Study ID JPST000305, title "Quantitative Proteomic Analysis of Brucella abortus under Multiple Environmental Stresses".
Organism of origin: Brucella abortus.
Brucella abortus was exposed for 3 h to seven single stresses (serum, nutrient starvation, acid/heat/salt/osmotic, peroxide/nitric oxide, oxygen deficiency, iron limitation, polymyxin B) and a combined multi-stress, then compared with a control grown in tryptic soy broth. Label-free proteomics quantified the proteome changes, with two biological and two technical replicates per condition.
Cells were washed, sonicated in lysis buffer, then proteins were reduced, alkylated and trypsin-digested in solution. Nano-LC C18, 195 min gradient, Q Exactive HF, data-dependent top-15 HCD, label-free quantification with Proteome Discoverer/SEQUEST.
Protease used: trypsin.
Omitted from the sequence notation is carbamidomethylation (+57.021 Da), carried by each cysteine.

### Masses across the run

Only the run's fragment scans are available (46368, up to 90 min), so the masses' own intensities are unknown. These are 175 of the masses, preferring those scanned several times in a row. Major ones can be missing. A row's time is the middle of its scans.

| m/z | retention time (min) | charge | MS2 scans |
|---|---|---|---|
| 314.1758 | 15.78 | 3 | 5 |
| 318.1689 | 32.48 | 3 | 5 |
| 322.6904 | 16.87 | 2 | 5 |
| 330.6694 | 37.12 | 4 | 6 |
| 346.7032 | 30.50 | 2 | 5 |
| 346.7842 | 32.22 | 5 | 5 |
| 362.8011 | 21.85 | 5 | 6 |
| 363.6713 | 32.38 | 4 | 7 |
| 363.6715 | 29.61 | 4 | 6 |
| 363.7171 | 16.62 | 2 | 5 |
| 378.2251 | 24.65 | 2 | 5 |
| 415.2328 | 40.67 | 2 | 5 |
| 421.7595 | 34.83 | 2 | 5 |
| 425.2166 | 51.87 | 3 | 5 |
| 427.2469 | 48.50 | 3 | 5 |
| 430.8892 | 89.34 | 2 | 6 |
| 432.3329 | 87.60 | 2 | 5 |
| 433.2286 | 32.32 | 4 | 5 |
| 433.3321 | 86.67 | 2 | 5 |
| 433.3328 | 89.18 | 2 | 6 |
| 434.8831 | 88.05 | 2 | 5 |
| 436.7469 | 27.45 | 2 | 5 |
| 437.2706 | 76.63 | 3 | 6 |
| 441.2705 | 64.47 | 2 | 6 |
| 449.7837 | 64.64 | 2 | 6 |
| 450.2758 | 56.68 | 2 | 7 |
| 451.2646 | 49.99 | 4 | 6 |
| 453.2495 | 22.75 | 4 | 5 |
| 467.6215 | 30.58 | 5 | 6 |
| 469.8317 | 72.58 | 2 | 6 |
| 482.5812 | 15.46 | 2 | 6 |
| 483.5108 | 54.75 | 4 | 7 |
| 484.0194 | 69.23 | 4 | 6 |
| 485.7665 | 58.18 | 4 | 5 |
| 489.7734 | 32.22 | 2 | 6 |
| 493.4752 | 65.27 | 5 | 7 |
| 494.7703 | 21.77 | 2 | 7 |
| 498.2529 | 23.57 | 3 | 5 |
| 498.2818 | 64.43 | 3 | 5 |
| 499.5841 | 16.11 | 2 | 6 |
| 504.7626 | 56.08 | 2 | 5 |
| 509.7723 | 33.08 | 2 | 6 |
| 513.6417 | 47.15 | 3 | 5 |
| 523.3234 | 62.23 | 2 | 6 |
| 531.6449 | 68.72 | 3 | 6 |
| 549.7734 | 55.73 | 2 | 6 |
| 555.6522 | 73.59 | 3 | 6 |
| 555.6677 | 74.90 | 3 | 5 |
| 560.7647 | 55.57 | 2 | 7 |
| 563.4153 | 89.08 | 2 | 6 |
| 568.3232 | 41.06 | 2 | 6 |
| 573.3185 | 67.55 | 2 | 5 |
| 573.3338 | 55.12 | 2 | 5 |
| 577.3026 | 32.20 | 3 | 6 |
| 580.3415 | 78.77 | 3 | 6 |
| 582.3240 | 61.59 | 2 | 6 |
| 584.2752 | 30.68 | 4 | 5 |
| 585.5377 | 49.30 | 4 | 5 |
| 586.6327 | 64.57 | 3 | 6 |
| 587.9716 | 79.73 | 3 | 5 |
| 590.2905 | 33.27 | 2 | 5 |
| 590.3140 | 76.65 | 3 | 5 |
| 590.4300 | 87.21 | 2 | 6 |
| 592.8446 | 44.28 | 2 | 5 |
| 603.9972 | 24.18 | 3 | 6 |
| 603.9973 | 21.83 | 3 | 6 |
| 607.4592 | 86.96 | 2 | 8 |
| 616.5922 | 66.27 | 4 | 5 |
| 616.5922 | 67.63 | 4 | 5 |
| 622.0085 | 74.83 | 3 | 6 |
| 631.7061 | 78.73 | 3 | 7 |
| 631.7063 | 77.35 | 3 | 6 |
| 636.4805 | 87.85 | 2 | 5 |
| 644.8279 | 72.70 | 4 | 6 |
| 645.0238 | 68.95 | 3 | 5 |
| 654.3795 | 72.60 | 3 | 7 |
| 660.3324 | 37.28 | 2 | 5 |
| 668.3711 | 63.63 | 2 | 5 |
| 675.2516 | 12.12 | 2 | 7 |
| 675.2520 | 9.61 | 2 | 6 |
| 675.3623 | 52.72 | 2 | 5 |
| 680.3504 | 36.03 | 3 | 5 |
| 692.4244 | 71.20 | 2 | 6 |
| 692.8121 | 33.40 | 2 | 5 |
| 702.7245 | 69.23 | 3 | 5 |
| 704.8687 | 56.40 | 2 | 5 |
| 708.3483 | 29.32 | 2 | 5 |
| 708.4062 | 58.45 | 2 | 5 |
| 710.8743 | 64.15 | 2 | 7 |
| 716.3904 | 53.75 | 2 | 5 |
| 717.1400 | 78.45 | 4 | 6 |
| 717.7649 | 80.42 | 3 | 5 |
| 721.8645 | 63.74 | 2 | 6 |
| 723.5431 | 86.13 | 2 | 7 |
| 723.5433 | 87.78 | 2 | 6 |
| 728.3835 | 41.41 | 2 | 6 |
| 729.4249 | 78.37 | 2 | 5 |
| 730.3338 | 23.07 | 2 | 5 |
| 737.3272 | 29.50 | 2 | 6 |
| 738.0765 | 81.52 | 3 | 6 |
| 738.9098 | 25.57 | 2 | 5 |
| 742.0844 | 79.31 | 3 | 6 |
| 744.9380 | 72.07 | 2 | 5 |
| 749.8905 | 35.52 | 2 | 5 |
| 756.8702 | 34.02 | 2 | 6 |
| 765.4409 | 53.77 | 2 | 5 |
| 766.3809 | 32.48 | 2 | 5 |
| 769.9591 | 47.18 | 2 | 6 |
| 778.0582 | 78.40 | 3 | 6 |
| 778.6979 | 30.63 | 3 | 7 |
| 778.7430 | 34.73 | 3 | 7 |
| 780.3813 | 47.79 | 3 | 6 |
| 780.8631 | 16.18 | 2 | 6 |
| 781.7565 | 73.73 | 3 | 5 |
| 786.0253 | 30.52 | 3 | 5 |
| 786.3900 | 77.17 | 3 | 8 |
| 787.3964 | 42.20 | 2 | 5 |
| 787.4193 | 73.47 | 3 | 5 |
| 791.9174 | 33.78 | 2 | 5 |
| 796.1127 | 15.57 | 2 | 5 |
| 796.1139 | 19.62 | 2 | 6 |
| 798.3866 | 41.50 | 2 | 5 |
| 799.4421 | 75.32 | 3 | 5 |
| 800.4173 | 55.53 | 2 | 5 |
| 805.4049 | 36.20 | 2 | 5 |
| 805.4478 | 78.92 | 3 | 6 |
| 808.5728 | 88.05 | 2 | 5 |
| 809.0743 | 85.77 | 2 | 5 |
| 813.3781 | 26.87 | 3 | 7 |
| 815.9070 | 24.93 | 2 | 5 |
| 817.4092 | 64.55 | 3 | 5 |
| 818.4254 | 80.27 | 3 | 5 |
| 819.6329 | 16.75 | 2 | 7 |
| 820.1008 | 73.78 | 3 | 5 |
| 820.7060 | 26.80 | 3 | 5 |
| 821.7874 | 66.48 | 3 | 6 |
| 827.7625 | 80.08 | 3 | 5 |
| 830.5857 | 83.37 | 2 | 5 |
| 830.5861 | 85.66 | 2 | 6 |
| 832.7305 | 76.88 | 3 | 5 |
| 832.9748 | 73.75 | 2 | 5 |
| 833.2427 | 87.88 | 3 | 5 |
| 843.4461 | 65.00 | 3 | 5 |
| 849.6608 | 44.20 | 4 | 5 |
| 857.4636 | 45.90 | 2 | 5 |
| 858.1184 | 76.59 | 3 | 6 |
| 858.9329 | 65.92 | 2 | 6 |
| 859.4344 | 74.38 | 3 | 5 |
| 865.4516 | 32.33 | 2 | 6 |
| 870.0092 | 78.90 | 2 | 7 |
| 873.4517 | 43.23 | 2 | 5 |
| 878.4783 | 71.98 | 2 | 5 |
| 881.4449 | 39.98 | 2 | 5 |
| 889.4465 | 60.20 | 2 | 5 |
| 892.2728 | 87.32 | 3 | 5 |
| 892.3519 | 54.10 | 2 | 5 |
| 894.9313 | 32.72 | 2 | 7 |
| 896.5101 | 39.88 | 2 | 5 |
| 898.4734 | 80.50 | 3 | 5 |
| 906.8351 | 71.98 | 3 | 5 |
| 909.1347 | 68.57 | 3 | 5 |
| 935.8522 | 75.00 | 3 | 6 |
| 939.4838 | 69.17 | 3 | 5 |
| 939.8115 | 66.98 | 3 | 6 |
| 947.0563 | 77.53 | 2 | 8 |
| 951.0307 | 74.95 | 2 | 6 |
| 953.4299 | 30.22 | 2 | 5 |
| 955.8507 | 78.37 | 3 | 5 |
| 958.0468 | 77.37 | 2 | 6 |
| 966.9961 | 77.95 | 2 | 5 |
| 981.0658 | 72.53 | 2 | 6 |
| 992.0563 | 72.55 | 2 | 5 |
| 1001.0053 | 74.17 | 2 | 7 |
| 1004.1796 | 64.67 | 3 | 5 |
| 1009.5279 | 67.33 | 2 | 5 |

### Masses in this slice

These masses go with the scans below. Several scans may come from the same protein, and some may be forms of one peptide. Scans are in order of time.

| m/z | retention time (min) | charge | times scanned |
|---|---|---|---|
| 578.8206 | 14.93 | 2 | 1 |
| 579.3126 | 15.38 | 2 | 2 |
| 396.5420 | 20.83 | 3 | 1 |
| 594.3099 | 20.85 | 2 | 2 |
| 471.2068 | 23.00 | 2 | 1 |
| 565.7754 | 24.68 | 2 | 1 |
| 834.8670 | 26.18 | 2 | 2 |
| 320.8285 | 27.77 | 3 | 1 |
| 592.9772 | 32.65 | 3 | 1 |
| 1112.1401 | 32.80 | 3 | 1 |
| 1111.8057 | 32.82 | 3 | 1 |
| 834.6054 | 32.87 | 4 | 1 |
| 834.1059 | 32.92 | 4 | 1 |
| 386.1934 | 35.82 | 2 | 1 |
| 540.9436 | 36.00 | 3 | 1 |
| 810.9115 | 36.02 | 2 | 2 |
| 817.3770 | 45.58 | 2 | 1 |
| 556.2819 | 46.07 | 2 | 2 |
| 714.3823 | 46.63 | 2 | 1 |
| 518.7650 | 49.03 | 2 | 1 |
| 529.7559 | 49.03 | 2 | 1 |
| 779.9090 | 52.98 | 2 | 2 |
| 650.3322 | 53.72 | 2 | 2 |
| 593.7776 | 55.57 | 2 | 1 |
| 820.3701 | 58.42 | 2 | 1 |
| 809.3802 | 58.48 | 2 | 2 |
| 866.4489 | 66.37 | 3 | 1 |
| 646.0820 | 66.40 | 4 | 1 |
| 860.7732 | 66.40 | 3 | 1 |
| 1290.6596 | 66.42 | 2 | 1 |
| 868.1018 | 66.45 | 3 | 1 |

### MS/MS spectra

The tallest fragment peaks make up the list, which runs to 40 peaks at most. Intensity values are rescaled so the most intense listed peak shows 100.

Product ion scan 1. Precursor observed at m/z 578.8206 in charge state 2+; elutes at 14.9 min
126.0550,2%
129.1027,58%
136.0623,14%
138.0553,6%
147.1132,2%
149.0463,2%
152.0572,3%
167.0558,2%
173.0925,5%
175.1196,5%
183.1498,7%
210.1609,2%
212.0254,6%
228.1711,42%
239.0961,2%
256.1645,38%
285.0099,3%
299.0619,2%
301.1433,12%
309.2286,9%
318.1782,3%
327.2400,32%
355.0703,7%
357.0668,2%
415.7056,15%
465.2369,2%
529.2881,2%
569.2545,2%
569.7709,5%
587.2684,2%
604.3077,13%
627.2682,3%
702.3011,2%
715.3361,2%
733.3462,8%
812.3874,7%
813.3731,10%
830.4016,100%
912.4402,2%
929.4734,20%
Peptide matches:
1. VKVPEGTQNGK, probability 99%
Ion assignments:
  129.1027 y1-H2O
  147.1132 y1
  210.1609 b2-H2O
  228.1711 b2
  309.2286 b3-H2O
  318.1782 y3
  327.2400 b3
  415.7056 y8++
  465.2369 y9++
  529.2881 y10++
  604.3077 y6
  715.3361 y7-H2O
  733.3462 y7
  812.3874 y8-H2O
  813.3731 y8-NH3
  830.4016 y8
  912.4402 y9-NH3
  929.4734 y9

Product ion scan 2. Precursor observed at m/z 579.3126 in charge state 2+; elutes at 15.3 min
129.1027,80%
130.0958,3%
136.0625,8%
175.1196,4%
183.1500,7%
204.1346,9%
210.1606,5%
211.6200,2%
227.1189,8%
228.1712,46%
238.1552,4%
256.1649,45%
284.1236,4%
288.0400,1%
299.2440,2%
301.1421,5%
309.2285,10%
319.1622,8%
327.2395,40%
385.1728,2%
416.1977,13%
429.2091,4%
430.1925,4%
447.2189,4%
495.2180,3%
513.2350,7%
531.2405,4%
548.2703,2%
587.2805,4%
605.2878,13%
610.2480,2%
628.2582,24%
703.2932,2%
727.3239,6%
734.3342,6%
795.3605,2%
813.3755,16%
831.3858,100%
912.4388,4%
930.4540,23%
Relative to scan 1, this peptide measures about 0.98 Da heavier. Shared peaks include scan 1's b2 and b3. Moved by the same mass, divided by the ion's charge: scan 1's y3 to 319.1622, y6 to 605.2878, y7 to 734.3342, y8 to 831.3858, y8++ to 416.1977.
Peptide matches:
1. VKVPEGTQN[Deamidated]GK, probability 98%
Ion assignments:
  129.1027 y1-H2O
  204.1346 y2
  210.1606 b2-H2O
  228.1712 b2
  284.1236 int. PEG
  299.2440 a3
  309.2285 b3-H2O
  319.1622 y3
  327.2395 b3
  385.1728 int. PEGT
  416.1977 y8++
  429.2091 y4-H2O
  430.1925 y4-NH3
  447.2189 y4
  513.2350 int. PEGTQ
  531.2405 y5-NH3
  548.2703 y5
  587.2805 y6-H2O
  605.2878 y6
  628.2582 int. PEGTQN[Deamidated]
  734.3342 y7
  813.3755 y8-H2O
  831.3858 y8
  912.4388 y9-H2O
  930.4540 y9

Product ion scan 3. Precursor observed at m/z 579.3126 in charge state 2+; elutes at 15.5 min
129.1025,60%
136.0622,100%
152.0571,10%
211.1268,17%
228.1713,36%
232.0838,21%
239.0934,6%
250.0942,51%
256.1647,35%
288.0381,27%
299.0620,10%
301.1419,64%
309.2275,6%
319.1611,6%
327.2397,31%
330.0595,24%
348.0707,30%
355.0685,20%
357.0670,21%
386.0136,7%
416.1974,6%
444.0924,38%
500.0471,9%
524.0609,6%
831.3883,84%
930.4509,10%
Peptide matches:
1. VKVPEGTQN[Deamidated]GK, probability 50%
Ion assignments:
  129.1025 y1-H2O
  228.1713 b2
  309.2275 b3-H2O
  319.1611 y3
  327.2397 b3
  416.1974 y8++
  831.3883 y8
  930.4509 y9

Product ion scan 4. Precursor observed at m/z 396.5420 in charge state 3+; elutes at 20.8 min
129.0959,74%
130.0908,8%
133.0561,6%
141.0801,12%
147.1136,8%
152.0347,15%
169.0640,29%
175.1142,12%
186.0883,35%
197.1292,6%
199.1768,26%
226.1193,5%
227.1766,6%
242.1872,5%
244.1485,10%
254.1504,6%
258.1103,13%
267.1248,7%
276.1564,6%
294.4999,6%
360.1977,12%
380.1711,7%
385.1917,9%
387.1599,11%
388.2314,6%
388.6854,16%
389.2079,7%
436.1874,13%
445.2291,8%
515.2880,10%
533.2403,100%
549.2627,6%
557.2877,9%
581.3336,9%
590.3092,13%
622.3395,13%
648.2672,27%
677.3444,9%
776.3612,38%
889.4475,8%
Peptide matches:
1. GQIIKDPCEK, probability 99%
Ion assignments:
  147.1136 y1
  169.0640 b2-NH3
  186.0883 b2
  227.1766 int. II
  242.1872 int. IK
  267.1248 y4++
  276.1564 y2
  380.1711 y6-NH3++
  388.6854 y6++
  436.1874 y3
  445.2291 y7++
  533.2403 y4
  557.2877 y9-NH3++
  648.2672 y5
  776.3612 y6
  889.4475 y7

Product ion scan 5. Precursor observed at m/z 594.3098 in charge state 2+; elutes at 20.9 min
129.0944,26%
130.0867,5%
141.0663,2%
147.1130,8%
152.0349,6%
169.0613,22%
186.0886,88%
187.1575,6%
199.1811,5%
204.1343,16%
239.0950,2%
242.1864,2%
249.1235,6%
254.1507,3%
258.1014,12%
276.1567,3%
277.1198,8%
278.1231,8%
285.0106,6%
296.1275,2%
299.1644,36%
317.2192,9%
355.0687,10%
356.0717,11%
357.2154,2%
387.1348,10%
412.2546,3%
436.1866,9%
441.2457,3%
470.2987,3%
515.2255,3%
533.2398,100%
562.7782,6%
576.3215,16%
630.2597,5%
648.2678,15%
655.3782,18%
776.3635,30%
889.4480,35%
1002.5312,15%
The same neutral mass as scan 4, in a different charge state and at about the same time. Recurring here: scan 4's b2, y1, y2, y3, y4, y5, y6 and y7.
Peptide matches:
1. GQIIKDPCEK, probability 99%
Ion assignments:
  130.0867 y1-NH3
  147.1130 y1
  169.0613 b2-NH3
  186.0886 b2
  242.1864 int. IK
  276.1567 y2
  357.2154 int. IKD
  387.1348 int. PCE
  412.2546 b4
  436.1866 y3
  470.2987 int. IIKD
  515.2255 y4-H2O
  533.2398 y4
  630.2597 y5-H2O
  648.2678 y5
  655.3782 b6
  776.3635 y6
  889.4480 y7
  1002.5312 y8

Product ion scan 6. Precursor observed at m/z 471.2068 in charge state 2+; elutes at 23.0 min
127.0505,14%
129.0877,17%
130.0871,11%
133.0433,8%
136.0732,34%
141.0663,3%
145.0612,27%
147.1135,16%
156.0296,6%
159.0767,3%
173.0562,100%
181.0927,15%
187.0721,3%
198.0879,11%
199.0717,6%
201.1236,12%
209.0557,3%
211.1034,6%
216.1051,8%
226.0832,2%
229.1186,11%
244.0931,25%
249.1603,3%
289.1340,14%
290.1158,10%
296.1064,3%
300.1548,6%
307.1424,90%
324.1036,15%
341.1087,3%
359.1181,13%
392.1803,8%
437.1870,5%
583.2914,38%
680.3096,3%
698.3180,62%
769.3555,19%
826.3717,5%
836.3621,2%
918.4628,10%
Peptide matches:
1. DGADLYCK, probability 99%
Ion assignments:
  130.0871 y1-NH3
  133.0433 Imm-C(cam)
  136.0732 Imm-Y
  145.0612 a2
  147.1135 y1
  159.0767 int. AD-CO
  173.0562 b2
  187.0721 int. AD
  201.1236 int. DL-CO
  226.0832 b3-H2O
  229.1186 int. DL
  244.0931 b3
  289.1340 y2-H2O
  290.1158 y2-NH3
  296.1064 int. YC-CO
  300.1548 int. ADL
  307.1424 y2
  324.1036 int. YC
  341.1087 b4-H2O
  359.1181 b4
  392.1803 int. DLY
  437.1870 int. LYC
  583.2914 y4
  680.3096 y5-H2O
  698.3180 y5
  769.3555 y6
  826.3717 y7

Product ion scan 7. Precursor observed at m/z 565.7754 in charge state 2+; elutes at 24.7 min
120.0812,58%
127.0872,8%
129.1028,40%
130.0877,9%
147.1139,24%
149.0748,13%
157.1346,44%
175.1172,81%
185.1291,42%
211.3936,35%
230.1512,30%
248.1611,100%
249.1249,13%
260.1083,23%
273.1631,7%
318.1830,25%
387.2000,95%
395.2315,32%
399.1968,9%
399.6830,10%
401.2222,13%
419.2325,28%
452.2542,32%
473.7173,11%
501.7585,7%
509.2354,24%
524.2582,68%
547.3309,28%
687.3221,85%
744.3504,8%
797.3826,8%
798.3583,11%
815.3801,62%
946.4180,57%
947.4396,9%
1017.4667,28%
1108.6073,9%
Peptide matches:
1. LAMQYHPDR, probability 99%
Ion assignments:
  157.1346 a2
  175.1172 y1
  185.1291 b2
  260.1083 int. MQ
  387.2000 y3
  399.6830 y6-NH3++
  473.7173 y7++
  509.2354 y8++
  524.2582 y4
  687.3221 y5
  744.3504 b6
  798.3583 y6-NH3
  815.3801 y6
  946.4180 y7
  1017.4667 y8

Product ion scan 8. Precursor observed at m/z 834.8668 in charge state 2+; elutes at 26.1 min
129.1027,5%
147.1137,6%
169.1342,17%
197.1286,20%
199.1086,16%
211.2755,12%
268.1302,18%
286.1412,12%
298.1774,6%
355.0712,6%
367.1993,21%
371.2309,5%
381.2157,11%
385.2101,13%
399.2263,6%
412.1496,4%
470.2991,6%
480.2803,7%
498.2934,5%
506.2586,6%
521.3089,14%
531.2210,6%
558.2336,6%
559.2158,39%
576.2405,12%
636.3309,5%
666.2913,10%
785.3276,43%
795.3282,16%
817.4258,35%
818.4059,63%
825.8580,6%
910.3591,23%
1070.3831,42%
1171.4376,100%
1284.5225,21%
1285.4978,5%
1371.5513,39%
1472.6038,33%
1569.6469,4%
Peptide matches:
1. VPTSITCDECSGSGAK, probability 99%
Ion assignments:
  129.1027 y1-H2O
  147.1137 y1
  169.1342 a2
  197.1286 b2
  199.1086 int. PT
  268.1302 int. PTS-H2O
  286.1412 int. PTS
  298.1774 b3
  367.1993 b4-H2O
  385.2101 b4
  399.2263 int. PTSI
  470.2991 a5
  480.2803 b5-H2O
  498.2934 b5
  506.2586 y6
  666.2913 y7
  785.3276 y15++
  795.3282 y8
  825.8580 precursor-H2O++
  910.3591 y9
  1070.3831 y10
  1171.4376 y11
  1284.5225 y12
  1371.5513 y13
  1472.6038 y14
  1569.6469 y15

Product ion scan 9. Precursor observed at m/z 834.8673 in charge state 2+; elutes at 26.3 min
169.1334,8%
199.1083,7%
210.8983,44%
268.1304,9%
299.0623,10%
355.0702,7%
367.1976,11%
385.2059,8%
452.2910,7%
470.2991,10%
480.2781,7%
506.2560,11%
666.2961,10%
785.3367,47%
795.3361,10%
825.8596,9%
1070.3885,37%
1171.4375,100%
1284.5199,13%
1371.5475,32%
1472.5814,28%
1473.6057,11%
Same precursor as scan 8 and at about the same time. The peaks in common include scan 8's y7, y8, y10, y11, y12, y13, y14 and y15++.
Peptide matches:
1. VPTSITCDECSGSGAK, probability 99%
Ion assignments:
  169.1334 a2
  199.1083 int. PT
  367.1976 b4-H2O
  385.2059 b4
  480.2781 b5-H2O
  506.2560 y6
  666.2961 y7
  785.3367 y15++
  795.3361 y8
  825.8596 precursor-H2O++
  1070.3885 y10
  1171.4375 y11
  1284.5199 y12
  1371.5475 y13
  1472.5814 y14

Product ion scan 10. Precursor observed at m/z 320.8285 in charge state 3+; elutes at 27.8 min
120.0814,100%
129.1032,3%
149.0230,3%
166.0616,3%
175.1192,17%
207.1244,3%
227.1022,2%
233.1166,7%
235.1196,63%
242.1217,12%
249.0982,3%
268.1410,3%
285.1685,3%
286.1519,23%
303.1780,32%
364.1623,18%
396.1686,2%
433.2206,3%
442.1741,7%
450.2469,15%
Peptide matches:
1. PHEFFQR, probability 98%
Ion assignments:
  120.0814 Imm-F
  175.1192 y1
  207.1244 a2
  235.1196 b2
  285.1685 y2-H2O
  286.1519 y2-NH3
  303.1780 y2
  364.1623 b3
  433.2206 y3-NH3
  450.2469 y3

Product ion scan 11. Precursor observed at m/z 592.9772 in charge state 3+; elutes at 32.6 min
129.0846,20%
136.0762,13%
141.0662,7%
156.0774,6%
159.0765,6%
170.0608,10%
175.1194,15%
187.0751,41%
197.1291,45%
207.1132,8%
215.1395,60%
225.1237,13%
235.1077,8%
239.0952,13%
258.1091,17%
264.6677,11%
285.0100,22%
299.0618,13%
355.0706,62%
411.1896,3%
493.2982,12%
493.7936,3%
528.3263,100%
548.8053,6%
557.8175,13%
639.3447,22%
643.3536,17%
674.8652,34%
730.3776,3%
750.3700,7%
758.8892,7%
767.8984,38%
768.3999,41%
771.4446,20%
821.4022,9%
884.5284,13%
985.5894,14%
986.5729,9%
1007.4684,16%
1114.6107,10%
Peptide matches:
1. EIGEAYETLKDPQKR, probability 99%
Ion assignments:
  136.0762 Imm-Y
  175.1194 y1
  207.1132 int. AY-CO
  215.1395 a2
  225.1237 b2-H2O
  235.1077 int. AY
  258.1091 int. GEA
  264.6677 y4++
  411.1896 b4-H2O
  493.2982 y8++
  528.3263 y4
  548.8053 y9-H2O++
  557.8175 y9++
  639.3447 y10++
  643.3536 y5
  674.8652 y11++
  730.3776 y12-H2O++
  758.8892 y13-H2O++
  767.8984 y13++
  768.3999 y13++ 13C
  771.4446 y6
  884.5284 y7
  985.5894 y8
  1114.6107 y9

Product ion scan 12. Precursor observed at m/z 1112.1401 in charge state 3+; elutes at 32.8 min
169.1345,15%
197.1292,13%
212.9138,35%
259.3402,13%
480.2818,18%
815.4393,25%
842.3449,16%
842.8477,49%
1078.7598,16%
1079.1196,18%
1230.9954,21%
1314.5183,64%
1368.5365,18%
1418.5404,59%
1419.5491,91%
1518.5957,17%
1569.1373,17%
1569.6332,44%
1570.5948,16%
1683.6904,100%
Peptide matches:
1. VPTSITCDECSGSGAKPGSQPTTCTMCSGSGR at M+1, probability 60%
Ion assignments:
  169.1345 a2
  197.1292 b2
  480.2818 b5-H2O
  842.3449 y16++
  842.8477 y16++ 13C
  1314.5183 y12
  1418.5404 y27++
  1518.5957 y29++
  1569.1373 y30++
  1569.6332 y15-NH3
  1683.6904 y16

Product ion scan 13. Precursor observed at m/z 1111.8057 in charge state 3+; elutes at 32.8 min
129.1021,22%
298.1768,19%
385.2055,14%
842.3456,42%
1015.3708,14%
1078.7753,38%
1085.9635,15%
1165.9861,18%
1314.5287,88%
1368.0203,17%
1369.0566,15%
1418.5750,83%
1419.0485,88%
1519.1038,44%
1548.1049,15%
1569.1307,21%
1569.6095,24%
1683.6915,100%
Peptide matches:
1. VPTSITCDECSGSGAKPGSQPTTCTMCSGSGR, probability 90%
Ion assignments:
  298.1768 b3
  385.2055 b4
  842.3456 y16++
  1015.3708 y9
  1078.7753 y31+++
  1085.9635 y22++
  1165.9861 y23++
  1314.5287 y12
  1368.0203 y26++
  1418.5750 y27++
  1569.1307 y30++
  1569.6095 y15-NH3
  1683.6915 y16

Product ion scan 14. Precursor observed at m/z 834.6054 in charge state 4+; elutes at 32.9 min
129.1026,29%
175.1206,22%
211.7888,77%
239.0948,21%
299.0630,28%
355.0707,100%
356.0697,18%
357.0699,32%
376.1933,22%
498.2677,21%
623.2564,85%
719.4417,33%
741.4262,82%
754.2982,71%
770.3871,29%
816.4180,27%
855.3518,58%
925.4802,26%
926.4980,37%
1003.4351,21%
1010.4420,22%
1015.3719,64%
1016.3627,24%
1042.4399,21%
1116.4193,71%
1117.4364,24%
Peptide matches:
1. VPTSITCDECSGSGAKPGSQPTTCTMCSGSGR at M+2, probability 90%
Ion assignments:
  175.1206 y1
  376.1933 y4
  623.2564 y6
  754.2982 y7
  855.3518 y8
  1003.4351 b9
  1010.4420 b20++
  1015.3719 y9
  1042.4399 y21++
  1116.4193 y10

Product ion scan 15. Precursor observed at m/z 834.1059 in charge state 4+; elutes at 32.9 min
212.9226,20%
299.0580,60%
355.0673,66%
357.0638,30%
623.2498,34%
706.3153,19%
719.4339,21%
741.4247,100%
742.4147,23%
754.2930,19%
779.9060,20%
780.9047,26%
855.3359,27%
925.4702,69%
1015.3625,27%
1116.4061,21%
Peptide matches:
1. VPTSITCDECSGSGAKPGSQPTTCTMCSGSGR, probability 60%
Ion assignments:
  623.2498 y6
  754.2930 y7
  855.3359 y8
  1015.3625 y9
  1116.4061 y10

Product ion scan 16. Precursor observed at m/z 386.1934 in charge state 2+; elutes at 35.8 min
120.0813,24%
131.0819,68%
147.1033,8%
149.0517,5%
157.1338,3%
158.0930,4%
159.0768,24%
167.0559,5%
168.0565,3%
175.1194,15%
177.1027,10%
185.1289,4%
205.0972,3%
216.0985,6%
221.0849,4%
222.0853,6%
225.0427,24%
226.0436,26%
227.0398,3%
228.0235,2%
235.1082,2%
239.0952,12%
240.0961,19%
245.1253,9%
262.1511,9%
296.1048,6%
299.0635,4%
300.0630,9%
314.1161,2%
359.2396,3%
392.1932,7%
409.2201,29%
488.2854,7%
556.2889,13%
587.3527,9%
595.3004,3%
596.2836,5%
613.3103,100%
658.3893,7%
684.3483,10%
Peptide matches:
1. SAGFFSR, probability 99%
Ion assignments:
  120.0813 Imm-F
  131.0819 a2
  158.0930 y1-NH3
  159.0768 b2
  175.1194 y1
  177.1027 int. GF-CO
  205.0972 int. GF
  216.0985 b3
  235.1082 int. FS
  245.1253 y2-NH3
  262.1511 y2
  392.1932 y3-NH3
  409.2201 y3
  556.2889 y4
  595.3004 y5-H2O
  596.2836 y5-NH3
  613.3103 y5
  684.3483 y6

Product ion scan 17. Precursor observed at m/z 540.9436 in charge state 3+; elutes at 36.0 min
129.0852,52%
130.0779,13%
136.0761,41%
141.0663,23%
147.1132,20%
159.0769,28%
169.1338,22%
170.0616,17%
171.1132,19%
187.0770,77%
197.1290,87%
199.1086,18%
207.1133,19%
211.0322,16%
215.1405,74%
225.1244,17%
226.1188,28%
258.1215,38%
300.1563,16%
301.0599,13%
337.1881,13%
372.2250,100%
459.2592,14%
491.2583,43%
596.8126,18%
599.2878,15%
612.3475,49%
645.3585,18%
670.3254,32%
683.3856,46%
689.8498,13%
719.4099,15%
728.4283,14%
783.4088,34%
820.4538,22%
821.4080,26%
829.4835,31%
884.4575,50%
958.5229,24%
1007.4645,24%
Relative to scan 11, this peptide measures about 156.10 Da lighter. Moved by the same mass, divided by the ion's charge: that scan's y4 to 372.2250 (y3 here), y7 to 728.4283 (y6 here), y8 to 829.4835 (y7 here), y9 to 958.5229 (y8 here), y11++ to 596.8126 (y10++ here).
Peptide matches:
1. EIGEAYETLKDPQK, probability 99%
Ion assignments:
  136.0761 Imm-Y
  147.1132 y1
  215.1405 a2
  225.1244 b2-H2O
  300.1563 b3
  372.2250 y3
  596.8126 y10++
  689.8498 y12++
  728.4283 y6
  829.4835 y7
  958.5229 y8

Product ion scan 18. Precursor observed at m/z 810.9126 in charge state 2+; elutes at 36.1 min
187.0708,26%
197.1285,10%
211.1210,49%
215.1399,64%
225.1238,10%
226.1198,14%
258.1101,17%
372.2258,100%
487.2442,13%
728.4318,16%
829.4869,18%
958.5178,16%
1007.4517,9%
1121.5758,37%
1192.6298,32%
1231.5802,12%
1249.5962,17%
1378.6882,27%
The same neutral mass as scan 17, in a different charge state and at about the same time. Recurring here: scan 17's y3, y6, y7 and y8.
Peptide matches:
1. EIGEAYETLKDPQK, probability 99%
Ion assignments:
  187.0708 int. GE
  215.1399 a2
  225.1238 b2-H2O
  226.1198 int. PQ
  258.1101 int. GEA
  372.2258 y3
  487.2442 y4
  728.4318 y6
  829.4869 y7
  958.5178 y8
  1121.5758 y9
  1192.6298 y10
  1231.5802 b11-H2O
  1249.5962 b11
  1378.6882 y12

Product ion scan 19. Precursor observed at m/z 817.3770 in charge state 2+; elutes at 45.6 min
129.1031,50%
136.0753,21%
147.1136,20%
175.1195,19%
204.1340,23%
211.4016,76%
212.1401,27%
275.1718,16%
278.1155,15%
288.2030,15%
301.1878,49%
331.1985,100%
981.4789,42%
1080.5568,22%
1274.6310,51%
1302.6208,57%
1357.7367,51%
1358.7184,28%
Peptide matches:
1. YNM[Oxidation]EVTLEEAYAGK, probability 90%
Ion assignments:
  129.1031 y1-H2O
  136.0753 Imm-Y
  147.1136 y1
  204.1340 y2
  275.1718 y3
  278.1155 b2
  981.4789 y9
  1080.5568 y10

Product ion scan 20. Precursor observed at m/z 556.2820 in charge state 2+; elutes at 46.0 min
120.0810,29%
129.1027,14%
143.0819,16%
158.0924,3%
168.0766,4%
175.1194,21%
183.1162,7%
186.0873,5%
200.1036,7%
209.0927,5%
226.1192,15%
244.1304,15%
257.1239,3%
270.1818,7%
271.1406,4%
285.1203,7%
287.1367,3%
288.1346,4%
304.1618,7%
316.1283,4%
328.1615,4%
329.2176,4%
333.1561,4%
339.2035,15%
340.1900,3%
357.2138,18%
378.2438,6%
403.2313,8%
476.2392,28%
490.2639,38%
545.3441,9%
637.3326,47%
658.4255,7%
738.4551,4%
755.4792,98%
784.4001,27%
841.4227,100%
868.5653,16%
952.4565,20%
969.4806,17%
Peptide matches:
1. AAQGFFSVER, probability 99%
Ion assignments:
  120.0810 Imm-F
  143.0819 b2
  158.0924 y1-NH3
  175.1194 y1
  186.0873 int. QG
  200.1036 int. AQ
  257.1239 int. AQG
  271.1406 b3
  287.1367 y2-NH3
  304.1618 y2
  328.1615 b4
  333.1561 int. QGF
  403.2313 y3
  476.2392 y8-H2O++
  490.2639 y4
  637.3326 y5
  784.4001 y6
  841.4227 y7
  952.4565 y8-NH3
  969.4806 y8
Further peaks fit a co-eluting peptide: DKLPLGTVLR (2+), giving b2 244.1304, b3 357.2138, y5 545.3441, y6 658.4255, y7 755.4792, y8 868.5653

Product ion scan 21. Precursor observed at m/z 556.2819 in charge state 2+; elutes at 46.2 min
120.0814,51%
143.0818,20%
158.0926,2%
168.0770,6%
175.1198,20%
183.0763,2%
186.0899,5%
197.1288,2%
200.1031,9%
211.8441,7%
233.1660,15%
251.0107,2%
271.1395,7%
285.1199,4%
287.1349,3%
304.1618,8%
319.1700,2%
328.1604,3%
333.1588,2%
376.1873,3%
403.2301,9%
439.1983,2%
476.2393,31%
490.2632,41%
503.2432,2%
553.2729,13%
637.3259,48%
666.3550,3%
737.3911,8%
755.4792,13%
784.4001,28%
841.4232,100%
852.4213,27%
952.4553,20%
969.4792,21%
The same precursor as scan 20 and at about the same time. The peaks in common include scan 20's y1, y2, y3, y4, y5, y6, y7 and y8.
Peptide matches:
1. AAQGFFSVER, probability 99%
Ion assignments:
  120.0814 Imm-F
  143.0818 b2
  158.0926 y1-NH3
  175.1198 y1
  200.1031 int. AQ
  271.1395 b3
  287.1349 y2-NH3
  304.1618 y2
  319.1700 y5++
  328.1604 b4
  333.1588 int. QGF
  403.2301 y3
  439.1983 int. GFFS
  476.2393 y8-H2O++
  490.2632 y4
  637.3259 y5
  784.4001 y6
  841.4232 y7
  952.4553 y8-NH3
  969.4792 y8

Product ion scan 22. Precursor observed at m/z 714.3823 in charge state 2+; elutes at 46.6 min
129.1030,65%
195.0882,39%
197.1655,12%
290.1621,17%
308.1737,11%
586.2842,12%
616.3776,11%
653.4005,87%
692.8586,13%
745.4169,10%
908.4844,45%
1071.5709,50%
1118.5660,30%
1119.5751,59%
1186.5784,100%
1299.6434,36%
Peptide matches:
1. KIDYYEALGVTR, probability 90%
Ion assignments:
  616.3776 y6
  745.4169 y7
  908.4844 y8
  1186.5784 y10
  1299.6434 y11

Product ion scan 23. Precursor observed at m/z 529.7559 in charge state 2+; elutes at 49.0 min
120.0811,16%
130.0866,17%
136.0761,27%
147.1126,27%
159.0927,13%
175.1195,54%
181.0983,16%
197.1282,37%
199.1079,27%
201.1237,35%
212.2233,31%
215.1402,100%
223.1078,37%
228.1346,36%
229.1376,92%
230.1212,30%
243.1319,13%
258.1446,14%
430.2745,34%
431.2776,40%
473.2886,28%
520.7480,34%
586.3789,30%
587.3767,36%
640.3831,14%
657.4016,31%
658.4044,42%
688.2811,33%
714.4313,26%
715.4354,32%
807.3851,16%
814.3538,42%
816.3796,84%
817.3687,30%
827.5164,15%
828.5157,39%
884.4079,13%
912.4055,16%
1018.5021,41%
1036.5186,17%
Peptide matches: no peptide assigned

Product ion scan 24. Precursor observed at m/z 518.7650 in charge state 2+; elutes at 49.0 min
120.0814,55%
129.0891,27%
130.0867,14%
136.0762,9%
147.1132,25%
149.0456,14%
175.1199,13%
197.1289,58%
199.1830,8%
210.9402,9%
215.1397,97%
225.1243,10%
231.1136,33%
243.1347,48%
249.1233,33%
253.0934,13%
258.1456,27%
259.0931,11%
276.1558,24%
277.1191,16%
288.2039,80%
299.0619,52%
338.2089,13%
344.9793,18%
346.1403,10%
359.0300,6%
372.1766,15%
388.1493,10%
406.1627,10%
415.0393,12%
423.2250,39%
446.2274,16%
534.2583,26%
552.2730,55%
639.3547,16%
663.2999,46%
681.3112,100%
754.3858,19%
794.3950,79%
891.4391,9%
Peptide matches:
1. ELLEEFEK, probability 99%
Ion assignments:
  120.0814 Imm-F
  130.0867 y1-NH3
  147.1132 y1
  215.1397 a2
  225.1243 b2-H2O
  243.1347 b2
  249.1233 int. EF-CO
  258.1456 y2-H2O
  259.0931 int. EE
  276.1558 y2
  277.1191 int. EF
  338.2089 b3-H2O
  372.1766 int. LEE
  388.1493 int. EEF-H2O
  406.1627 int. EEF
  423.2250 y3
  534.2583 y4-H2O
  552.2730 y4
  663.2999 y5-H2O
  681.3112 y5
  794.3950 y6

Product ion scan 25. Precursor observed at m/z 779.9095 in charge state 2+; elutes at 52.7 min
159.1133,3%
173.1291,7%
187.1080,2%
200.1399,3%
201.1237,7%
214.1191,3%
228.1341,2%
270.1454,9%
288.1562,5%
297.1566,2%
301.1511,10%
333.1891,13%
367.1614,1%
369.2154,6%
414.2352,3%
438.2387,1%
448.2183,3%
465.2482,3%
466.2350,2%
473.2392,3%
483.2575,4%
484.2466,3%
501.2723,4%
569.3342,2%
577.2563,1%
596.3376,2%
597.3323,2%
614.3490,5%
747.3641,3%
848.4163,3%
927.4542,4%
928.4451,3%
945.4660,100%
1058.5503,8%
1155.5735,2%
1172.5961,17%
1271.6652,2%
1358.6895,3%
Peptide matches:
1. SLSVNIPTGIEDGTR, probability 99%
Ion assignments:
  159.1133 int. SV-CO
  173.1291 a2
  187.1080 int. SV
  200.1399 int. NI-CO
  201.1237 b2
  214.1191 int. VN
  228.1341 int. NI
  270.1454 b3-H2O
  288.1562 b3
  301.1511 int. SVN
  333.1891 y3
  369.2154 b4-H2O
  414.2352 int. LSVN
  448.2183 y4
  473.2392 y9++
  483.2575 b5-H2O
  484.2466 b5-NH3
  501.2723 b5
  577.2563 y5
  596.3376 b6-H2O
  597.3323 b6-NH3
  614.3490 b6
  747.3641 y7
  848.4163 y8
  927.4542 y9-H2O
  928.4451 y9-NH3
  945.4660 y9
  1058.5503 y10
  1155.5735 y11-NH3
  1172.5961 y11
  1271.6652 y12
  1358.6895 y13

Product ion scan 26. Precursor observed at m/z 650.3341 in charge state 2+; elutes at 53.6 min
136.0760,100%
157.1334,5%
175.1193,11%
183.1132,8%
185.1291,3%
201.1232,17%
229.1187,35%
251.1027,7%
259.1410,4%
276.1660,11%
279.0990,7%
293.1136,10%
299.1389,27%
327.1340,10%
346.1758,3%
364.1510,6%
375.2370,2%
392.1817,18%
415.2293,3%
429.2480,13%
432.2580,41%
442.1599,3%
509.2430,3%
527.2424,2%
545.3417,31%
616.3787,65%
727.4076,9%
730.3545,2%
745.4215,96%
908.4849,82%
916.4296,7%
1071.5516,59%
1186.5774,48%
Relative to scan 22, the neutral mass is about 128.10 Da lighter. The peaks in common include that scan's y6, y7, y8 and y10.
Peptide matches:
1. IDYYEALGVTR, probability 99%
Ion assignments:
  136.0760 Imm-Y
  157.1334 int. AL-CO
  175.1193 y1
  185.1291 int. AL
  201.1232 a2
  229.1187 b2
  251.1027 int. DY-CO
  259.1410 y2-NH3
  276.1660 y2
  279.0990 int. DY
  293.1136 int. YE
  299.1389 int. YY-CO
  327.1340 int. YY
  364.1510 int. YEA
  375.2370 y3
  392.1817 b3
  415.2293 y4-NH3
  432.2580 y4
  442.1599 int. DYY
  545.3417 y5
  616.3787 y6
  727.4076 y7-H2O
  745.4215 y7
  908.4849 y8
  1071.5516 y9
  1186.5774 y10

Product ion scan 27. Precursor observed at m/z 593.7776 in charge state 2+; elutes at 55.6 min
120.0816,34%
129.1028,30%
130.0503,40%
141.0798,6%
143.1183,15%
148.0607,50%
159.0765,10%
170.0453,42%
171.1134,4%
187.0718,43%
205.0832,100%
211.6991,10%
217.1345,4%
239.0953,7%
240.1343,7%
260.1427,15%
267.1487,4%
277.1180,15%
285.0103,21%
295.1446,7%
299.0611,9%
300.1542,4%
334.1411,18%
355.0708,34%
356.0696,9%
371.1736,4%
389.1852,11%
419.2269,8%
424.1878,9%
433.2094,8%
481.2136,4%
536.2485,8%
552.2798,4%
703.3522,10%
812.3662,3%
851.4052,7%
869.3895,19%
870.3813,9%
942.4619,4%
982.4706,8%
Peptide matches:
1. MKEFFEGIGE, probability 99%
Ion assignments:
  120.0816 Imm-F
  130.0503 y1-H2O
  143.1183 int. GI-CO
  148.0607 y1
  171.1134 int. GI
  187.0718 y2-H2O
  205.0832 y2
  260.1427 b2
  267.1487 int. FF-CO
  277.1180 int. EF
  295.1446 int. FF
  300.1542 y3-H2O
  334.1411 int. FEG
  371.1736 b3-H2O
  389.1852 b3
  424.1878 int. EFF
  536.2485 b4
  552.2798 int. KEFF
  812.3662 b6
  869.3895 b7
  982.4706 b8

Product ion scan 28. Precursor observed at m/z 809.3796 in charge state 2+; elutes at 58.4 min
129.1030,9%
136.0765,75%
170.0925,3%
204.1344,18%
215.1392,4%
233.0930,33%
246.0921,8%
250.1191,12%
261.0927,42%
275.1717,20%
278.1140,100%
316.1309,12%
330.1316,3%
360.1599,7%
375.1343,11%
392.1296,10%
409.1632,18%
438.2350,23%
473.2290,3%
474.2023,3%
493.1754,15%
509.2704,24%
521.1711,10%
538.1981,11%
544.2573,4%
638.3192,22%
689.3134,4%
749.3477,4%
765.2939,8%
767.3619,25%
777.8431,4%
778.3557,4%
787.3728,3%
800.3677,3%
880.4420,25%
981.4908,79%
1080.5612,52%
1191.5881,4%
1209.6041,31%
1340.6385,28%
Relative to scan 19, this peptide measures about 15.99 Da lighter. Shared peaks include scan 19's b2, y2, y3, y9 and y10.
Peptide matches:
1. YNMEVTLEEAYAGK, probability 99%
Ion assignments:
  129.1030 y1-H2O
  136.0765 Imm-Y
  204.1344 y2
  215.1392 int. TL
  246.0921 int. NM
  250.1191 a2
  261.0927 int. ME
  275.1717 y3
  278.1140 b2
  330.1316 int. EEA
  360.1599 int. MEV
  375.1343 int. NME
  392.1296 b3-NH3
  438.2350 y4
  474.2023 int. NMEV
  509.2704 y5
  521.1711 b4-NH3
  538.1981 b4
  638.3192 y6
  749.3477 y7-H2O
  767.3619 y7
  800.3677 precursor-H2O++
  880.4420 y8
  981.4908 y9
  1080.5612 y10
  1191.5881 y11-H2O
  1209.6041 y11
  1340.6385 y12

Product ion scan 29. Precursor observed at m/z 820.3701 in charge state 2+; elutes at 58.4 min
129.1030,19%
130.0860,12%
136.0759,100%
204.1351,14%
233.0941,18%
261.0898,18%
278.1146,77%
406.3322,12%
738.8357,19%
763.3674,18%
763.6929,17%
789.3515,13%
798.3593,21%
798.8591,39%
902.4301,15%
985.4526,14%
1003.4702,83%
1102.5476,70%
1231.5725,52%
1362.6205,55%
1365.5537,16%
Relative to scan 28, the neutral mass is about 21.98 Da heavier. Recurring here: scan 28's b2 and y2. Moved by the same mass: that scan's y7 to 789.3515, y8 to 902.4301, y9 to 1003.4702, y10 to 1102.5476, y11 to 1231.5725.
Peptide matches:
1. YNMEVTLEEAYAGK + a sodium ion in place of a proton (+21.982 Da) (site open), probability 90%
Ion assignments:
  129.1030 y1-H2O
  130.0860 y1-NH3
  136.0759 Imm-Y
  204.1351 y2
  261.0898 b2-NH3
  278.1146 b2
  738.8357 y13++
  789.3515 y7
  902.4301 y8
  985.4526 y9-H2O
  1003.4702 y9
  1102.5476 y10
  1231.5725 y11
  1362.6205 y12
  1365.5537 b11

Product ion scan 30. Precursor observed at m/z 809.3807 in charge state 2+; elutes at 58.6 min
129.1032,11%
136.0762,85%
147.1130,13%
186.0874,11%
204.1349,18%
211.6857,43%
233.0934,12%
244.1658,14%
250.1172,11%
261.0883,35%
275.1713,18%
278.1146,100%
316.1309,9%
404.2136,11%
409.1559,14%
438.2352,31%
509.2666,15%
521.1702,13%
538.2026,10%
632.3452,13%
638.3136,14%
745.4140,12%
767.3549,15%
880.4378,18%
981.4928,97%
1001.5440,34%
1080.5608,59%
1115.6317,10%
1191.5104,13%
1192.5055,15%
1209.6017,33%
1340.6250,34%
Same precursor as scan 28 and at about the same time. The peaks in common include scan 28's y5, y6, y7, y8, y9, y10, y11 and y12.
Peptide matches:
1. YNMEVTLEEAYAGK, probability 99%
Ion assignments:
  129.1032 y1-H2O
  136.0762 Imm-Y
  147.1130 y1
  204.1349 y2
  250.1172 a2
  261.0883 b2-NH3
  275.1713 y3
  278.1146 b2
  409.1559 b3
  438.2352 y4
  509.2666 y5
  521.1702 b4-NH3
  538.2026 b4
  638.3136 y6
  767.3549 y7
  880.4378 y8
  981.4928 y9
  1080.5608 y10
  1209.6017 y11
  1340.6250 y12

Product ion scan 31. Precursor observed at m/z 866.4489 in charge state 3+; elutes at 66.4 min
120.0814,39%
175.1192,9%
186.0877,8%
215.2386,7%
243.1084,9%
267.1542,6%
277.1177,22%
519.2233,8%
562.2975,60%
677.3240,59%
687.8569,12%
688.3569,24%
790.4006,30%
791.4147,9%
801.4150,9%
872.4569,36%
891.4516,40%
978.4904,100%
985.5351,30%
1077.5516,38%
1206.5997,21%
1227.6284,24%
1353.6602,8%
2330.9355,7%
Peptide matches:
1. VPISM[Oxidation]TTAALGGQFEVSTLDGTQTR at M+1, probability 90%
Ion assignments:
  120.0814 Imm-F
  175.1192 y1
  186.0877 int. GQ
  243.1084 int. GGQ
  277.1177 int. FE
  562.2975 y5
  677.3240 y6
  790.4006 y7
  891.4516 y8
  978.4904 y9
  1077.5516 y10
  1206.5997 y11
  1353.6602 y12

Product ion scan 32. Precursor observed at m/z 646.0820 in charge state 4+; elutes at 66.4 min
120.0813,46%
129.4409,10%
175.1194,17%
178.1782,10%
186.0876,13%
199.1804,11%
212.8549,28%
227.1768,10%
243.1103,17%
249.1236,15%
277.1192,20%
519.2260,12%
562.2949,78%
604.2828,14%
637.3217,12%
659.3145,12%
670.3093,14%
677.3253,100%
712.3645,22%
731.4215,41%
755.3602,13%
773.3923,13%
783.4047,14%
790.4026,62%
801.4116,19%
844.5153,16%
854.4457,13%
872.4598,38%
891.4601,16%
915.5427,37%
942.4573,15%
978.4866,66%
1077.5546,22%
Peptide matches:
1. VPISMTTAALGGQFEVSTLDGTQTR at M+1, probability 90%
Ion assignments:
  120.0813 Imm-F
  175.1194 y1
  186.0876 int. GQ
  243.1103 int. GGQ
  249.1236 int. FE-CO
  277.1192 int. FE
  562.2949 y5
  659.3145 y6-H2O
  677.3253 y6
  712.3645 b7-H2O
  773.3923 y7-NH3
  783.4047 b8-H2O
  790.4026 y7
  801.4116 b8
  854.4457 b9-H2O
  872.4598 b9
  891.4601 y8
  978.4866 y9
  1077.5546 y10

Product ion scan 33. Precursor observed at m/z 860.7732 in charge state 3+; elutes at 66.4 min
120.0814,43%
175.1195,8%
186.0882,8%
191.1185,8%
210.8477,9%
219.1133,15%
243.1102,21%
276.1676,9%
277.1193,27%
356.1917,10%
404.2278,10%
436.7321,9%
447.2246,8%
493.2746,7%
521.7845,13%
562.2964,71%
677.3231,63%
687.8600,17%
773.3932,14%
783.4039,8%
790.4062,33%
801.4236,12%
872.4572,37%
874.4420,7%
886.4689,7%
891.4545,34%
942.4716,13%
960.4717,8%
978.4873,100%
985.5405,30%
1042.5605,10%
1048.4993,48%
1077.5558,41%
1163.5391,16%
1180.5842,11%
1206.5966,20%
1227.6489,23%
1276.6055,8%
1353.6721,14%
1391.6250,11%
Peptide matches:
1. VPISMTTAALGGQFEVSTLDGTQTR, probability 98%
Ion assignments:
  120.0814 Imm-F
  175.1195 y1
  186.0882 int. GQ
  243.1102 int. GGQ
  276.1676 y2
  277.1193 int. FE
  356.1917 int. LGGQ
  404.2278 y3
  562.2964 y5
  677.3231 y6
  783.4039 b8-H2O
  790.4062 y7
  801.4236 b8
  872.4572 b9
  891.4545 y8
  960.4717 y9-H2O
  978.4873 y9
  985.5405 b10
  1042.5605 b11
  1077.5558 y10
  1206.5966 y11
  1227.6489 b13
  1353.6721 y12

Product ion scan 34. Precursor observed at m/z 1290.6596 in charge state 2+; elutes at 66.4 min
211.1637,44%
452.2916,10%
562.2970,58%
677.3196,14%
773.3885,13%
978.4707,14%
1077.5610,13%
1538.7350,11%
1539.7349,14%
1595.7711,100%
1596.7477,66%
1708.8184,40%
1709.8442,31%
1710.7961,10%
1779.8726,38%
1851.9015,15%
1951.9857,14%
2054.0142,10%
The same neutral mass as scan 33, at another charge and at about the same time. Recurring here: scan 33's y5, y6, y9 and y10.
Peptide matches:
1. VPISMTTAALGGQFEVSTLDGTQTR, probability 90%
Ion assignments:
  562.2970 y5
  677.3196 y6
  773.3885 y7-NH3
  978.4707 y9
  1077.5610 y10
  1538.7350 y14
  1539.7349 y14 13C
  1595.7711 y15
  1708.8184 y16
  1779.8726 y17
  1951.9857 y19

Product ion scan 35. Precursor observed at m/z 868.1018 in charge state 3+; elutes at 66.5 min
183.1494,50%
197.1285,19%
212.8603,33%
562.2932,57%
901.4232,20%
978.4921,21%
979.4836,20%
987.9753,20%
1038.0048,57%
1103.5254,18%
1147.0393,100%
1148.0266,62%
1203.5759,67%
Peptide matches:
1. VPISMTTAALGGQFEVSTLDGTQTR with a sodium ion in place of a proton (+21.982 Da) (unlocalised), probability 40%
Ion assignments:
  197.1285 b2
  562.2932 y5
  978.4921 y9
  1038.0048 y20++
  1103.5254 y21++
  1147.0393 y22++
  1203.5759 y23++

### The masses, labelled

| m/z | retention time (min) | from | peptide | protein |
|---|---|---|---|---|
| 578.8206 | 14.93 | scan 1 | VKVPEGTQNGK | dnaJ |
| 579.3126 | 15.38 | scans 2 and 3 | VKVPEGTQN[Deamidated]GK | dnaJ |
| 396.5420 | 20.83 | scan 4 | GQIIKDPCEK | dnaJ |
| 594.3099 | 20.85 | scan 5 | GQIIKDPCEK | dnaJ |
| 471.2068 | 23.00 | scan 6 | DGADLYCK | dnaJ |
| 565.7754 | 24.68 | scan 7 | LAMQYHPDR | dnaJ |
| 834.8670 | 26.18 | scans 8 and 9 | VPTSITCDECSGSGAK | dnaJ |
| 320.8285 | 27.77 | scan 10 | PHEFFQR | dnaJ |
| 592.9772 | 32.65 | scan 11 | EIGEAYETLKDPQKR | dnaJ |
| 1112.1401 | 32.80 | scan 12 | VPTSITCDECSGSGAKPGSQPTTCTMCSGSGR at M+1 (uncertain) | dnaJ, if the peptide is right |
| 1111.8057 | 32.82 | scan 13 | VPTSITCDECSGSGAKPGSQPTTCTMCSGSGR | dnaJ |
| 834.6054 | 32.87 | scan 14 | VPTSITCDECSGSGAKPGSQPTTCTMCSGSGR at M+2 | dnaJ |
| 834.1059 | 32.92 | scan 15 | VPTSITCDECSGSGAKPGSQPTTCTMCSGSGR (uncertain) | dnaJ, if the peptide is right |
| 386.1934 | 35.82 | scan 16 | SAGFFSR | dnaJ |
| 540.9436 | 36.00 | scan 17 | EIGEAYETLKDPQK | dnaJ |
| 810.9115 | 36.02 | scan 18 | EIGEAYETLKDPQK | dnaJ |
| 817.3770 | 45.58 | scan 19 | YNM[Oxidation]EVTLEEAYAGK | dnaJ |
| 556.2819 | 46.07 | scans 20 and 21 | AAQGFFSVER | dnaJ |
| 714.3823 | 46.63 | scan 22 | KIDYYEALGVTR | dnaJ |
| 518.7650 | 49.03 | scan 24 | ELLEEFEK | dnaJ |
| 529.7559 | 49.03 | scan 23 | unknown | - |
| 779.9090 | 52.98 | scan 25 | SLSVNIPTGIEDGTR | dnaJ |
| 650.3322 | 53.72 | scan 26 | IDYYEALGVTR | dnaJ |
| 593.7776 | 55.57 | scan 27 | MKEFFEGIGE | dnaJ |
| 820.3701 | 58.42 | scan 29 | YNMEVTLEEAYAGK plus a sodium ion in place of a proton (+21.982 Da), site not determined | dnaJ |
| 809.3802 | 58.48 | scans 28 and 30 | YNMEVTLEEAYAGK | dnaJ |
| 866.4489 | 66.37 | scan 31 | VPISM[Oxidation]TTAALGGQFEVSTLDGTQTR at M+1 | dnaJ |
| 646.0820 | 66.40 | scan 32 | VPISMTTAALGGQFEVSTLDGTQTR at M+1 | dnaJ |
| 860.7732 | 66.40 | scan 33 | VPISMTTAALGGQFEVSTLDGTQTR | dnaJ |
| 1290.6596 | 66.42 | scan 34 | VPISMTTAALGGQFEVSTLDGTQTR | dnaJ |
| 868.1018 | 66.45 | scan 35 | VPISMTTAALGGQFEVSTLDGTQTR, carrying a sodium ion in place of a proton (+21.982 Da) at an undetermined site (only a guess) | dnaJ, if the peptide is right |

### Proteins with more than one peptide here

- Scans 1, 2, 4, 5, 6, 7, 8, 9, 10, 11, 13, 14, 16, 17, 18, 19, 20, 21, 22, 24, 25, 26, 27, 28, 29, 30, 31, 32, 33 and 34: 18 peptides of Chaperone protein DnaJ (dnaJ, Q57AD6). These scans cover residues 2-13, 27-35, 48-62, 123-136, 142-173, 176-185, 194-203, 215-229, 256-306, 344-351 and 361-377 of its 377 residues. Scans 3, 12, 15 and 35 may belong here too.